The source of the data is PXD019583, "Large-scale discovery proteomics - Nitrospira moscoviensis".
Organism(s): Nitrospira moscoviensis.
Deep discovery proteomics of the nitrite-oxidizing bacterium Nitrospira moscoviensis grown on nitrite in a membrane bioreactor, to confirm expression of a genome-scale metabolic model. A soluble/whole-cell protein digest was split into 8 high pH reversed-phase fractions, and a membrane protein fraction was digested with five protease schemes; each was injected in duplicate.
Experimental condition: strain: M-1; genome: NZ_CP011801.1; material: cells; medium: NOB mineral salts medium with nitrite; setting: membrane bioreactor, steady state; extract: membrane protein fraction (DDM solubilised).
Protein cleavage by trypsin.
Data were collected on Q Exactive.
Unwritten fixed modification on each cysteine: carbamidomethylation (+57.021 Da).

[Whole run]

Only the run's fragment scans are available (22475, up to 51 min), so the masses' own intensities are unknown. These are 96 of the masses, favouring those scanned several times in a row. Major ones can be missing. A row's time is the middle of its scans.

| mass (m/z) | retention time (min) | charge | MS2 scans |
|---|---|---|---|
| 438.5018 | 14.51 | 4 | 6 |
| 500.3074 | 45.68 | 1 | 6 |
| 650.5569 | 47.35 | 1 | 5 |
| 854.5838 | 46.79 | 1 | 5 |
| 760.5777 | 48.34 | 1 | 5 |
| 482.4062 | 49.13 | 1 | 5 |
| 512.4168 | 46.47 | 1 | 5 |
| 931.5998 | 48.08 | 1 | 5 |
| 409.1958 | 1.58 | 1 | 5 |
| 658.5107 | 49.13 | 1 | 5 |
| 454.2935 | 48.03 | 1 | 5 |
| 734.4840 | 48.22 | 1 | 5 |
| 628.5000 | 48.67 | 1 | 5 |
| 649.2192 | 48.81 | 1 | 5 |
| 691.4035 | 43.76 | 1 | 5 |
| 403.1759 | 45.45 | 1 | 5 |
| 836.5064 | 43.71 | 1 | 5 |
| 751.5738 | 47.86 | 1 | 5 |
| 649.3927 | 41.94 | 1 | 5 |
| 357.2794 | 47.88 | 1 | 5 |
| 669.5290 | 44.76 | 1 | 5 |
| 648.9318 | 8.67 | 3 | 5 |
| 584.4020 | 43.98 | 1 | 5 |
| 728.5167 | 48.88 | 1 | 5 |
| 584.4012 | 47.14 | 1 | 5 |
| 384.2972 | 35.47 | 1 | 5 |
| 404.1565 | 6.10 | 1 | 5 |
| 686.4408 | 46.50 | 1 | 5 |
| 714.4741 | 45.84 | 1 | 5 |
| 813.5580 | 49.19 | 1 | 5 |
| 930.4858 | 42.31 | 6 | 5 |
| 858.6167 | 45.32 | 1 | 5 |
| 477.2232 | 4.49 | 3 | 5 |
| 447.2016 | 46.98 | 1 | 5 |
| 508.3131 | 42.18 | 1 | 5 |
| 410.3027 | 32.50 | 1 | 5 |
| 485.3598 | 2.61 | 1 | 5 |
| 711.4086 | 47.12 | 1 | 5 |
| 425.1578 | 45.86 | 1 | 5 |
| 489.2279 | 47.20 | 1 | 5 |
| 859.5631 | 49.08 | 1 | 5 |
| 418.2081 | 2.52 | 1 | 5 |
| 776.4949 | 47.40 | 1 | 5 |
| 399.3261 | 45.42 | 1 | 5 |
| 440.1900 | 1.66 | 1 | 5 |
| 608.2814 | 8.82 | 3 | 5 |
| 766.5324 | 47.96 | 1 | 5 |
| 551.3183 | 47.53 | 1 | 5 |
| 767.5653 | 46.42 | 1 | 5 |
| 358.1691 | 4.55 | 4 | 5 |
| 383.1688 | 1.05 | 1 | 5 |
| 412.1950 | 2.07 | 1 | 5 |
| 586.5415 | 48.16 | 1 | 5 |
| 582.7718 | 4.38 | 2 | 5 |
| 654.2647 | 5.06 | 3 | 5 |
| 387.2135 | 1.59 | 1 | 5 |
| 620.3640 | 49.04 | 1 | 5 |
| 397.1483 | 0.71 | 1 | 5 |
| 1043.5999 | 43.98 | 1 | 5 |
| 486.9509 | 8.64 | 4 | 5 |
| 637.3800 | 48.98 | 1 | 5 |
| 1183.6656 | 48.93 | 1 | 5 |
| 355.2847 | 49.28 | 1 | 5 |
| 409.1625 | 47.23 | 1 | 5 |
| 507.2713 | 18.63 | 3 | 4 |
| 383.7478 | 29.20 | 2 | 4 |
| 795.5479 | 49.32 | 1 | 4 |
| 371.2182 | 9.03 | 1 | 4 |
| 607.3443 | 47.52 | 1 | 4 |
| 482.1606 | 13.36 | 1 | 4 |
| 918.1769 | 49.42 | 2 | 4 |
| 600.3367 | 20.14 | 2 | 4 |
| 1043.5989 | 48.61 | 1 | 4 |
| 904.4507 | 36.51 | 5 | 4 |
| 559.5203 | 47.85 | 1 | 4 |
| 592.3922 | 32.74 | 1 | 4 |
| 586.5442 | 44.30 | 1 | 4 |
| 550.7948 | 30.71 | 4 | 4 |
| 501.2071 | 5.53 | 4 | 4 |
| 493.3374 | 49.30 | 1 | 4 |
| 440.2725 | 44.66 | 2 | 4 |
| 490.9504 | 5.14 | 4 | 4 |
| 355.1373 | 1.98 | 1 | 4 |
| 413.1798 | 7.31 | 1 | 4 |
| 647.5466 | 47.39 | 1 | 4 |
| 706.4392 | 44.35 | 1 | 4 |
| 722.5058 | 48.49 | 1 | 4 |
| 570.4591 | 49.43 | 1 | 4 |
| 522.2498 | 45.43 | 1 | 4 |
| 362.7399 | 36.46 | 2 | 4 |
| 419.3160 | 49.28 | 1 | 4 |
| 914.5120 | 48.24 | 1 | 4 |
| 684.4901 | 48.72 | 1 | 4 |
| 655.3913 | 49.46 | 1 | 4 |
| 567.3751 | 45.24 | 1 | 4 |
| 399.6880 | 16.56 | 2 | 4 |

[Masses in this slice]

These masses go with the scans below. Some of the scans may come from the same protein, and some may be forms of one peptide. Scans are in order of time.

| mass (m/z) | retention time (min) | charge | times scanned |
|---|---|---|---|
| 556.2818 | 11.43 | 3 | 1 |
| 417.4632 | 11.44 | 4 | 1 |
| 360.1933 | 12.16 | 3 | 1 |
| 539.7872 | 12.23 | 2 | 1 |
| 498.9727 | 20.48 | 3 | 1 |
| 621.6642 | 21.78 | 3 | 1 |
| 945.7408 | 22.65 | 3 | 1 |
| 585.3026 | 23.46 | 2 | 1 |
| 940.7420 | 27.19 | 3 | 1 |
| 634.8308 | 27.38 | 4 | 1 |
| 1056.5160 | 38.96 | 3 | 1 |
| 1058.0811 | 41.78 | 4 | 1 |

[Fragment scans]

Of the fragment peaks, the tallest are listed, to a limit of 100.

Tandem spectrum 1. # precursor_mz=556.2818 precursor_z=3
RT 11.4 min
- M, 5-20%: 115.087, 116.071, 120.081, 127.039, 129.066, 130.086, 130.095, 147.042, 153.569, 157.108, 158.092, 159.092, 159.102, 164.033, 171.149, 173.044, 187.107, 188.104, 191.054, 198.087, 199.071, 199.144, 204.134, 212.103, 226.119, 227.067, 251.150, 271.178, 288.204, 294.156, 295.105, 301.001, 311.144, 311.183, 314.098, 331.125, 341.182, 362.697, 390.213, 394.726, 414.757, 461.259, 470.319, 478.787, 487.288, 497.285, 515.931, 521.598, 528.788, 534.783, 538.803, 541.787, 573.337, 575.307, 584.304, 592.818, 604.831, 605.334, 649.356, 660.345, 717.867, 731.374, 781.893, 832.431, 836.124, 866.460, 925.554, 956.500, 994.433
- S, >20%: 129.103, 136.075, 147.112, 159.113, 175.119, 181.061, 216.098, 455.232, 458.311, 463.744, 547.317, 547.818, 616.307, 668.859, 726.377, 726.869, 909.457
Peak annotations:
175.119 → y1
288.204 → y2
458.311 → y4
573.337 → y5
414.757 → y7²⁺
478.787 → y8²⁺
547.317 → y9²⁺
604.831 → y10²⁺
668.859 → y11²⁺
726.377 → y12²⁺
216.098 → b2
331.125 → b3
157.108 → y1-H2O
158.092 → y1-NH3
271.178 → y2-NH3
538.803 → y9-NH3²⁺
660.345 → y11-NH3²⁺
717.867 → y12-NH3²⁺
781.893 → y13-NH3²⁺
198.087 → b2-H2O
199.071 → b2-NH3
314.098 → b3-NH3
188.104 → a2
547.818 → y9²⁺ 13C
605.334 → y10²⁺ 13C
ID: SQDQDHQRVDAVLR
Assignment confidence: near certain

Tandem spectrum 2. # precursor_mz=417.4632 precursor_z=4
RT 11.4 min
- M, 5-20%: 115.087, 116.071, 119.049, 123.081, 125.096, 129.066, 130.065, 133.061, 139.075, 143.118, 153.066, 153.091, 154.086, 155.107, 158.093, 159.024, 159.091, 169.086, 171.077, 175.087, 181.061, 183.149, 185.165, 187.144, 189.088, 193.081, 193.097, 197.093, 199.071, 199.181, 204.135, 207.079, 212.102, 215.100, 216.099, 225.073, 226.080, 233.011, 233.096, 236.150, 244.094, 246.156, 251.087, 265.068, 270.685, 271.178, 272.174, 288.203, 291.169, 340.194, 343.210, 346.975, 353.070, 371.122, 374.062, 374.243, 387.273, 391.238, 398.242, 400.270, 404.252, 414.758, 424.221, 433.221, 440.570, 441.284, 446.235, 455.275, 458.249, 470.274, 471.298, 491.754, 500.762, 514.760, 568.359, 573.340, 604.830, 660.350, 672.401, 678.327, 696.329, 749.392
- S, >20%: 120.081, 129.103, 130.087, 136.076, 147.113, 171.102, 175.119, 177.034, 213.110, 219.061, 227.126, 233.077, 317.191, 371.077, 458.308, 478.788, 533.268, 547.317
Same neutral mass as scan 1, in a different charge state and at about the same time. Shared peaks include that scan's y1, y2, y4, y5, y7²⁺, y8²⁺, y9²⁺ and y10²⁺.
Peak annotations:
175.119 → y1
288.203 → y2
387.273 → y3
458.308 → y4
573.340 → y5
672.401 → y6
414.758 → y7²⁺
478.788 → y8²⁺
547.317 → y9²⁺
604.830 → y10²⁺
216.099 → b2
158.093 → y1-NH3
271.178 → y2-NH3
441.284 → y4-NH3
470.274 → y8-NH3²⁺
660.350 → y11-NH3²⁺
199.071 → b2-NH3
ID: SQDQDHQRVDAVLR
Assignment confidence: near certain

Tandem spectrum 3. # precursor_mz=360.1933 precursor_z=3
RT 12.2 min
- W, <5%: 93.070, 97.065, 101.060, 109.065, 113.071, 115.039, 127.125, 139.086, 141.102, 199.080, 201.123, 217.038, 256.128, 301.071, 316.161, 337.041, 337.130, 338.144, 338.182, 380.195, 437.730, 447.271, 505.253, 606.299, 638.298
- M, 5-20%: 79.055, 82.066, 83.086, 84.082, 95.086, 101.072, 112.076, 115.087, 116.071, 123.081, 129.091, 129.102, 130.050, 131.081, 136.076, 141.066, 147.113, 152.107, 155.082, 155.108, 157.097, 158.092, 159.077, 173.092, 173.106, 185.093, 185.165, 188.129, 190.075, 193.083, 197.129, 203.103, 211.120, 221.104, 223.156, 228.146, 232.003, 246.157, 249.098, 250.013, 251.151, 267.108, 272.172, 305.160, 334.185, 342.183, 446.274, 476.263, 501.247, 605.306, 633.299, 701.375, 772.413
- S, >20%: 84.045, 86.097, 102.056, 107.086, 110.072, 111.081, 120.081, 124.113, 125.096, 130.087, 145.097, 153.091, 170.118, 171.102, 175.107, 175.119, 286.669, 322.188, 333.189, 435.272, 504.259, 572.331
Peak annotations:
175.119 → y1
246.157 → y2
333.189 → y3
446.274 → y4
228.146 → b2
504.259 → b4
633.299 → b5
158.092 → y1-NH3
316.161 → y3-NH3
211.120 → b2-NH3
476.263 → a4
605.306 → a5
84.045 → imm E-H2O
86.097 → imm L/I
102.056 → imm E
120.081 → imm F
ID: ARFEELSAR
Assignment confidence: near certain
Probable co-eluting peptide: TTTAEHLFR (3+), giving b2 203.103, y2 322.188, y3 435.272, y4 572.331, y5 701.375, y6 772.413

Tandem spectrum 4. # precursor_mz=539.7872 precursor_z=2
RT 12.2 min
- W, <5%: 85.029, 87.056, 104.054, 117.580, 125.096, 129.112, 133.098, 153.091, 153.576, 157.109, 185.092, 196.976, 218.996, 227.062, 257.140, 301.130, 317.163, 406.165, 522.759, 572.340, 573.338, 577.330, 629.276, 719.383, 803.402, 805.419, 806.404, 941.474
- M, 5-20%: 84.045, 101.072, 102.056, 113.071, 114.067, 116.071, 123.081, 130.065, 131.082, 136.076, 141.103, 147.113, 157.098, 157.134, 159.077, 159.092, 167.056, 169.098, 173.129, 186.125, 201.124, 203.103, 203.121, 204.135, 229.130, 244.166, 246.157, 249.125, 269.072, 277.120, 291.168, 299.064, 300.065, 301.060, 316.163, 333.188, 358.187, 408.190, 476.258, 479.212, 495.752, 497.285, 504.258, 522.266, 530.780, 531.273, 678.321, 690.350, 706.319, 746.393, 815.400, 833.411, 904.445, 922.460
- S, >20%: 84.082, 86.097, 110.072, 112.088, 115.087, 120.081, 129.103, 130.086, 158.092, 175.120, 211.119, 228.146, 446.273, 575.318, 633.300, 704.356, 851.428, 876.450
The same neutral mass as scan 3, in a different charge state and at about the same time. Recurring here: scan 3's b2, b4, b5, y1, y2, y3 and y4.
Peak annotations:
175.120 → y1
246.157 → y2
333.188 → y3
446.273 → y4
575.318 → y5
704.356 → y6
851.428 → y7
228.146 → b2
504.258 → b4
633.300 → b5
746.393 → b6
833.411 → b7
904.445 → b8
157.109 → y1-H2O
158.092 → y1-NH3
229.130 → y2-NH3
316.163 → y3-NH3
495.752 → y8-NH3²⁺
211.119 → b2-NH3
358.187 → b3-NH3
815.400 → b7-H2O
805.419 → a7
530.780 → parent-H2O²⁺
531.273 → parent-NH3²⁺
131.082 → internal SA-CO
159.077 → internal SA
173.129 → internal LS-CO
201.124 → internal LS
249.125 → internal FE-CO
277.120 → internal FE
406.165 → internal FEE
84.045 → imm E-H2O
86.097 → imm L/I
102.056 → imm E
112.088 → imm R-NH3
120.081 → imm F
129.112 → imm R
ID: ARFEELSAR
Assignment confidence: near certain

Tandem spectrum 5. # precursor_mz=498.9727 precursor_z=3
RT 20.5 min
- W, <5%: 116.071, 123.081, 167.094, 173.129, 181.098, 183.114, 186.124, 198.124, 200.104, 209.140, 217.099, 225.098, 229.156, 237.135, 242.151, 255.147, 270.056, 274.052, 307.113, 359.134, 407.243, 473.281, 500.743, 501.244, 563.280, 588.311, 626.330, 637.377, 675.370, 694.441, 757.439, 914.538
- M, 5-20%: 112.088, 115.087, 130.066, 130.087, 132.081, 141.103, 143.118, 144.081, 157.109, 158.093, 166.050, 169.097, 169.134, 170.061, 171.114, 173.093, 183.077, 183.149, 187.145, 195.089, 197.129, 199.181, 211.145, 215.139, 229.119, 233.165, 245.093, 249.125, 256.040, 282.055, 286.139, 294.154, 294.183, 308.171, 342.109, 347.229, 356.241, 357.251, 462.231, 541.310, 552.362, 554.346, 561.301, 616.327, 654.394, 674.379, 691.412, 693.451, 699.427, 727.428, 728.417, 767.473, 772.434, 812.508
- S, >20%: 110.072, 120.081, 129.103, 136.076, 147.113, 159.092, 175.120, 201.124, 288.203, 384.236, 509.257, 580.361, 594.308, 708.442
Peak annotations:
147.113 → y1
347.229 → y3
541.310 → y5
654.394 → y6
767.473 → y7
914.538 → y8
384.236 → b4
580.361 → b6
727.428 → b7
129.103 → y1-H2O
130.087 → y1-NH3
116.071 → y2-NH3²⁺
356.241 → a4
552.362 → a6
699.427 → a7
308.171 → internal IGH
407.243 → internal IGHV
110.072 → imm H
112.088 → imm R-NH3
120.081 → imm F
ID: RAGVPVFIIGHVTK via the M+1 peak
Assignment confidence: near certain

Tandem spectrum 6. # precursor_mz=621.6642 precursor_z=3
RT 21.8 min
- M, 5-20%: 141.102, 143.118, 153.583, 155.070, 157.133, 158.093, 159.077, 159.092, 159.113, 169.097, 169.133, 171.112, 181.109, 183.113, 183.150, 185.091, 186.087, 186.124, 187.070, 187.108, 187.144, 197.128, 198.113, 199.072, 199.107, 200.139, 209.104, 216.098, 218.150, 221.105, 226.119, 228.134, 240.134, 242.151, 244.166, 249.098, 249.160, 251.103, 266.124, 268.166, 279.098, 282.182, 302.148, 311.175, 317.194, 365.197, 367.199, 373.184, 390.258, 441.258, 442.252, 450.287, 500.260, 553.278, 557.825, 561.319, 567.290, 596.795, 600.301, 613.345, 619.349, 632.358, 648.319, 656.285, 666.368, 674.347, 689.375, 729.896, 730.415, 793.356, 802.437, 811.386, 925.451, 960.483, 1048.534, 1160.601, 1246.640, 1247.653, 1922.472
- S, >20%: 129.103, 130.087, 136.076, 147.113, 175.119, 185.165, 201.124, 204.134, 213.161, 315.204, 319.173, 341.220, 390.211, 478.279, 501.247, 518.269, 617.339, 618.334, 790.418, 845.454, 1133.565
Peak annotations:
175.119 → y1
319.173 → y3
390.211 → y4
518.269 → y5
617.339 → y6
730.415 → y7
845.454 → y8
960.483 → y9
213.161 → b2
341.220 → b3
478.279 → b4
790.418 → b7
1133.565 → b10
567.290 → b10²⁺
1246.640 → b11
158.093 → y1-NH3
302.148 → y3-NH3
373.184 → y4-NH3
500.260 → y5-H2O
501.247 → y5-NH3
185.165 → a2
450.287 → a4
216.098 → internal AGS
365.197 → internal VQH
1247.653 → b11 13C
ID: LVQHPSQLDDIVQAGSR
Assignment confidence: near certain

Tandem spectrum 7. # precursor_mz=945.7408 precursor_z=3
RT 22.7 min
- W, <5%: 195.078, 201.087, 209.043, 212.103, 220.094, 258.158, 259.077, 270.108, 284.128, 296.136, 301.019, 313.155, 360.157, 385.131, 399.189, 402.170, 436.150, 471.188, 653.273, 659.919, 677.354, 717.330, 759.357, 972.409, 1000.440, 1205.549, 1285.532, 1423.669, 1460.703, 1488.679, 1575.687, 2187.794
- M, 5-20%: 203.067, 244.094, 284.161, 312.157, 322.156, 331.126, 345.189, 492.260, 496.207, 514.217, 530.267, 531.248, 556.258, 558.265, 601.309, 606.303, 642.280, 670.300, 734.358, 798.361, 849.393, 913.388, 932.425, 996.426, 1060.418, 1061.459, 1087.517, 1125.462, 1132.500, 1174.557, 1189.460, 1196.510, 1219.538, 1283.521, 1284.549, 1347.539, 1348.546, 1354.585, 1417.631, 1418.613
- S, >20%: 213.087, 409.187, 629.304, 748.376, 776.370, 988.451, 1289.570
Peak annotations:
322.156 → y2
409.187 → y3
556.258 → y4
670.300 → y5
798.361 → y6
913.388 → y7
1060.418 → y8
1189.460 → y9
1347.539 → y11
558.265 → b5
629.304 → b6
776.370 → b7
988.451 → b9
1087.517 → b10
1174.557 → b11
1289.570 → b12
1417.631 → b13
1488.679 → b14
1575.687 → b15
258.158 → y2-CH4SO
345.189 → y3-CH4SO
492.260 → y4-CH4SO
606.303 → y5-CH4SO
653.273 → y5-NH3
734.358 → y6-CH4SO
849.393 → y7-CH4SO
996.426 → y8-CH4SO
1125.462 → y9-CH4SO
1196.510 → y10-CH4SO
759.357 → b7-NH3
530.267 → a5
601.309 → a6
748.376 → a7
201.087 → internal EA
203.067 → internal SD
213.087 → internal PD
244.094 → internal DQ
312.157 → internal PDV
331.126 → internal SDQ
360.157 → internal FPD
399.189 → internal PDVS
514.217 → internal PDVSD
642.280 → internal PDVSDQ
1348.546 → y11 13C
ID: RSGQEAFPDVSDQASAEM[Oxidation]DQNFSM[Oxidation]R
Assignment confidence: near certain

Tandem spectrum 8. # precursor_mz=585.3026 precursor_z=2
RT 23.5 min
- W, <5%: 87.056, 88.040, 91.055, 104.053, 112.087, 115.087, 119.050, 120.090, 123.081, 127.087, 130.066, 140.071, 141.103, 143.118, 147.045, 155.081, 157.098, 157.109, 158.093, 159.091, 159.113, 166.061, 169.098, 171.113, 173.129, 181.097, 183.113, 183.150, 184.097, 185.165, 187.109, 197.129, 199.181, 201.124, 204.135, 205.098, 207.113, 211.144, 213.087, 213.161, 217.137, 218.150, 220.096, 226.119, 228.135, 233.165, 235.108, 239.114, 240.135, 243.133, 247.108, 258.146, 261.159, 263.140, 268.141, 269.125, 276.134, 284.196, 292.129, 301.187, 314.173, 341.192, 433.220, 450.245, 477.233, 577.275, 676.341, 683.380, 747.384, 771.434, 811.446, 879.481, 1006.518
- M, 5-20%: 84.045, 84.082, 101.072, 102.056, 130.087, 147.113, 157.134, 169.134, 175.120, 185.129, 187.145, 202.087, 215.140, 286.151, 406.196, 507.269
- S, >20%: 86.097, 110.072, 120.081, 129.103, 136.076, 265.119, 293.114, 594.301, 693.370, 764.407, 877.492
Peak annotations:
175.120 → y1
450.245 → y3
507.269 → y4
594.301 → y5
693.370 → y6
764.407 → y7
877.492 → y8
293.114 → b2
406.196 → b3
477.233 → b4
157.109 → y1-H2O
158.093 → y1-NH3
286.151 → y2-NH3
433.220 → y3-NH3
577.275 → y5-NH3
676.341 → y6-NH3
747.384 → y7-NH3
265.119 → a2
143.118 → internal AV-CO
157.134 → internal LA-CO
159.113 → internal VS-CO
169.098 → internal VS-H2O
171.113 → internal AV
185.129 → internal LA
187.109 → internal VS
205.098 → internal GF
215.140 → internal EL-CO
240.135 → internal AVS-H2O
243.133 → internal EL
258.146 → internal AVS
276.134 → internal FQ
284.196 → internal LAV
292.129 → internal SGF
314.173 → internal ELA
84.045 → imm E-H2O
86.097 → imm L/I
101.072 → imm Q
102.056 → imm E
112.087 → imm R-NH3
120.081 → imm F
136.076 → imm Y
ID: YELAVSGFQR
Assignment confidence: near certain

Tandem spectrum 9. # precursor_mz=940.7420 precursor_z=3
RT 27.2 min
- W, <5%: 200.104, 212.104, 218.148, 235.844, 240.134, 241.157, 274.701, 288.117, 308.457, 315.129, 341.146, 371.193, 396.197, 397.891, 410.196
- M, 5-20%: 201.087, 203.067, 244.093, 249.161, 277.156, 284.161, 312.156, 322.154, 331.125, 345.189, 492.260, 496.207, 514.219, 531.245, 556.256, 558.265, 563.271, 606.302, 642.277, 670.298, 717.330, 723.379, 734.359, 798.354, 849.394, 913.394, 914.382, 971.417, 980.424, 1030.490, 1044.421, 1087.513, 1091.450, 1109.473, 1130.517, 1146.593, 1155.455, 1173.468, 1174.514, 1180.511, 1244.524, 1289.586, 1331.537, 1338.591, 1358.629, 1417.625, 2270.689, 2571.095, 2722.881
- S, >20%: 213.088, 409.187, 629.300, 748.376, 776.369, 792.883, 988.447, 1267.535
Peak annotations:
322.154 → y2
409.187 → y3
556.256 → y4
670.298 → y5
798.354 → y6
913.394 → y7
1044.421 → y8
1173.468 → y9
1331.537 → y11
558.265 → b5
629.300 → b6
776.369 → b7
988.447 → b9
1087.513 → b10
1289.586 → b12
1417.625 → b13
345.189 → y3-CH4SO
492.260 → y4-CH4SO
606.302 → y5-CH4SO
734.359 → y6-CH4SO
980.424 → y8-CH4SO
1109.473 → y9-CH4SO
1155.455 → y9-H2O
1180.511 → y10-CH4SO
1267.535 → y11-CH4SO
971.417 → b9-NH3
748.376 → a7
200.104 → internal QA
201.087 → internal EA
203.067 → internal SD
213.088 → internal PD
244.093 → internal DQ
288.117 → internal SAE
312.156 → internal PDV
315.129 → internal GQE
331.125 → internal SDQ
642.277 → internal PDVSDQ
ID: RSGQEAFPDVSDQASAEMDQNFSM[Oxidation]R via the M+1 peak
Assignment confidence: near certain

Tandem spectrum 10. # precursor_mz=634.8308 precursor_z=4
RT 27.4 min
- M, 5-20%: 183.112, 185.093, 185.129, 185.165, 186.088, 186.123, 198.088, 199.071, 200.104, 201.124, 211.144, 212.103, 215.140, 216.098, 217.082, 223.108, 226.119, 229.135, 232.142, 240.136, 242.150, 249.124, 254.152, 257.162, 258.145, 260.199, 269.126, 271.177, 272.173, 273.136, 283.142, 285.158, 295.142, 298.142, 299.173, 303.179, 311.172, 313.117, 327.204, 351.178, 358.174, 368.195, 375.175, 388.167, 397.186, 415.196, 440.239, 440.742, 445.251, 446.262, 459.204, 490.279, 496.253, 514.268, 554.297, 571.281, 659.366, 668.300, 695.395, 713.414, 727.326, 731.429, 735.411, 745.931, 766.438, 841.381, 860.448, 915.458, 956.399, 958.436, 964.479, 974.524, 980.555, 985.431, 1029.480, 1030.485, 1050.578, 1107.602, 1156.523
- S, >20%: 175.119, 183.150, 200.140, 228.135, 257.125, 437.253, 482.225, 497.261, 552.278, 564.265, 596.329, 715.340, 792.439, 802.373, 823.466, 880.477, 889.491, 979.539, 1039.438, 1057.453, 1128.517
Peak annotations: none
ID: unknown

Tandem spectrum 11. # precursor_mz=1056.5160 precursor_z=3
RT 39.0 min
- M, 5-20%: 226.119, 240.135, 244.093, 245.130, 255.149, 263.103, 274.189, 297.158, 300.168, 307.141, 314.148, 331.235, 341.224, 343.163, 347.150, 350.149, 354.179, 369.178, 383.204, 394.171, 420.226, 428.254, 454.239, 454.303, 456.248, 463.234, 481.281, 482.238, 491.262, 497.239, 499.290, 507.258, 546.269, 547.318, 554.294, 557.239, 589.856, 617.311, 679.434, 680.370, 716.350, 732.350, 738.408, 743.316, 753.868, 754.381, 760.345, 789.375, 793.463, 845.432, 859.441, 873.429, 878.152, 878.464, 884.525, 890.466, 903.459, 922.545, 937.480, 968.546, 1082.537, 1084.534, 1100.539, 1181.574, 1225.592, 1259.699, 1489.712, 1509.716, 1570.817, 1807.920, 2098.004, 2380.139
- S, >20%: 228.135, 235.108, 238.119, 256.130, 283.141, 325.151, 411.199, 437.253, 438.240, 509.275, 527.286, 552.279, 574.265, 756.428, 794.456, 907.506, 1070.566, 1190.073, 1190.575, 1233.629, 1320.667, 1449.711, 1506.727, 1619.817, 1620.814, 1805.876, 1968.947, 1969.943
Peak annotations:
274.189 → y2
437.253 → y3
552.279 → y4
680.370 → y5
793.463 → y6
907.506 → y7
1070.566 → y8
1233.629 → y9
617.311 → y9²⁺
1320.667 → y10
1449.711 → y11
1506.727 → y12
753.868 → y12²⁺
1619.817 → y13
1805.876 → y14
903.459 → y14²⁺
1968.947 → y15
1084.534 → y17²⁺
1190.073 → y19²⁺
1225.592 → y20²⁺
263.103 → b2
789.375 → b8
420.226 → y3-NH3
890.466 → y7-NH3
716.350 → y11-H2O²⁺
1489.712 → y12-NH3
1181.574 → b12-H2O
235.108 → a2
238.119 → internal PGT-H2O
256.130 → internal PGT
283.141 → internal APN
314.148 → internal NAQ
343.163 → internal PGTS
354.179 → internal APNA
411.199 → internal PNAQ
456.248 → internal PGTSL
463.234 → internal YWL
527.286 → internal PGTSLA
574.265 → internal PNAQY
760.345 → internal PNAQYW
1190.575 → y19²⁺ 13C
1620.814 → y13 13C
1969.943 → y15 13C
ID: DFPGTSLAPNAQYWLGESYYNLKDYVR
Assignment confidence: near certain

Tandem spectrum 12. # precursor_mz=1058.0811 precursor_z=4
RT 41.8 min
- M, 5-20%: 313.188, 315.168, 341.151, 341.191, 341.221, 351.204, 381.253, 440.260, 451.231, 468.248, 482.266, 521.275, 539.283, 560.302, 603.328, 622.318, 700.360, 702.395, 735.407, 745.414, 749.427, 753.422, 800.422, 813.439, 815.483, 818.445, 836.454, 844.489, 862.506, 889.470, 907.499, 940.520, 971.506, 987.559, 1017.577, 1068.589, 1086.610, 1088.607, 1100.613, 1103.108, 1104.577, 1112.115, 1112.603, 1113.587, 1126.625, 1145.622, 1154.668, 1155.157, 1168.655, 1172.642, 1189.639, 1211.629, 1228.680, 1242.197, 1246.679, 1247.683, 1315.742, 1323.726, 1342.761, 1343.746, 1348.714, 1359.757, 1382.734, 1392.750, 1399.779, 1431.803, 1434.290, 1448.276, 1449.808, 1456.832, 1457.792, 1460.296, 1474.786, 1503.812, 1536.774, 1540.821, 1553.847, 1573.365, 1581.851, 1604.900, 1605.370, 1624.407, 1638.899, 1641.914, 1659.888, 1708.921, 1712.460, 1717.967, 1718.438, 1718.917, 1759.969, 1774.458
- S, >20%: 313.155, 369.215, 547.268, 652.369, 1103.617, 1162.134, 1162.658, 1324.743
Peak annotations:
313.155 → y2
1172.642 → y9
1399.779 → y11
1641.914 → y13
1126.625 → y18²⁺
1162.134 → y19²⁺
813.439 → y20³⁺
1324.743 → y22²⁺
1553.847 → y27²⁺
369.215 → b4
836.454 → b9
907.499 → b10
1712.460 → b33²⁺
521.275 → y8-H2O²⁺
1382.734 → y11-NH3
1068.589 → y17-NH3²⁺
1315.742 → y22-H2O²⁺
351.204 → b4-H2O
622.318 → b7-H2O
818.445 → b9-H2O
889.470 → b10-H2O
1103.617 → b12-H2O
1348.714 → b15-H2O
1659.888 → b18-NH3
341.221 → a4
381.253 → internal PVAL
468.248 → internal PSSPV
482.266 → internal PLPSS
539.283 → internal PSSPVA
ID: SAPLPSSPVALTTSGNVPLDAVQRNLIENLIRVQYSIFF via the M+2 peak
Assignment confidence: likely
Alternative assignments: SAPLPSSPVALTTSGN[Deamidated]VPLDAVQRNLIENLIRVQYSIFF via the M+1 peak - long shot
The 1 Da shift has two readings: isotope or deamidation.

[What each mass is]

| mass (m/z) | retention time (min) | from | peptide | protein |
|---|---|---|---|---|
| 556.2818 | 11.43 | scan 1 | SQDQDHQRVDAVLR | Putative Tol-Pal system protein YbgF (A0A0K2GGJ8) |
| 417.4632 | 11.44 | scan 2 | SQDQDHQRVDAVLR | Putative Tol-Pal system protein YbgF (A0A0K2GGJ8) |
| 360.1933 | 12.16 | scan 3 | ARFEELSAR | Putative Tol-Pal system protein YbgF (A0A0K2GGJ8) |
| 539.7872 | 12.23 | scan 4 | ARFEELSAR | Putative Tol-Pal system protein YbgF (A0A0K2GGJ8) |
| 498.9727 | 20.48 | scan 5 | RAGVPVFIIGHVTK via the M+1 peak | radA |
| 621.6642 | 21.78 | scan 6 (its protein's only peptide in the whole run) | LVQHPSQLDDIVQAGSR | trpS (rests on one peptide) |
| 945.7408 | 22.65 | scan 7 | RSGQEAFPDVSDQASAEM[Oxidation]DQNFSM[Oxidation]R | Putative RNA polymerase-binding protein DksA (A0A0K2G7Q6) |
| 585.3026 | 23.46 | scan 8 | YELAVSGFQR | Putative Tol-Pal system protein YbgF (A0A0K2GGJ8) |
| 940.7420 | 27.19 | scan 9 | RSGQEAFPDVSDQASAEMDQNFSM[Oxidation]R via the M+1 peak | Putative RNA polymerase-binding protein DksA (A0A0K2G7Q6) |
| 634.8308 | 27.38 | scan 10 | unknown | - |
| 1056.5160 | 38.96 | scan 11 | DFPGTSLAPNAQYWLGESYYNLKDYVR | Putative Tol-Pal system protein YbgF (A0A0K2GGJ8) |
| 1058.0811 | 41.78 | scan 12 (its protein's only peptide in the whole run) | SAPLPSSPVALTTSGNVPLDAVQRNLIENLIRVQYSIFF via the M+2 peak (uncertain) | Putative Anion-selective porin (A0A0K2GAI7) (rests on one peptide) |

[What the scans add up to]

- Scans 1, 2, 3, 4, 8 and 11: 4 peptides of Putative Tol-Pal system protein YbgF (NITMOv2_3693, A0A0K2GGJ8). These scans cover residues 46-59, 75-83, 154-163 and 167-193 of its 259 residues.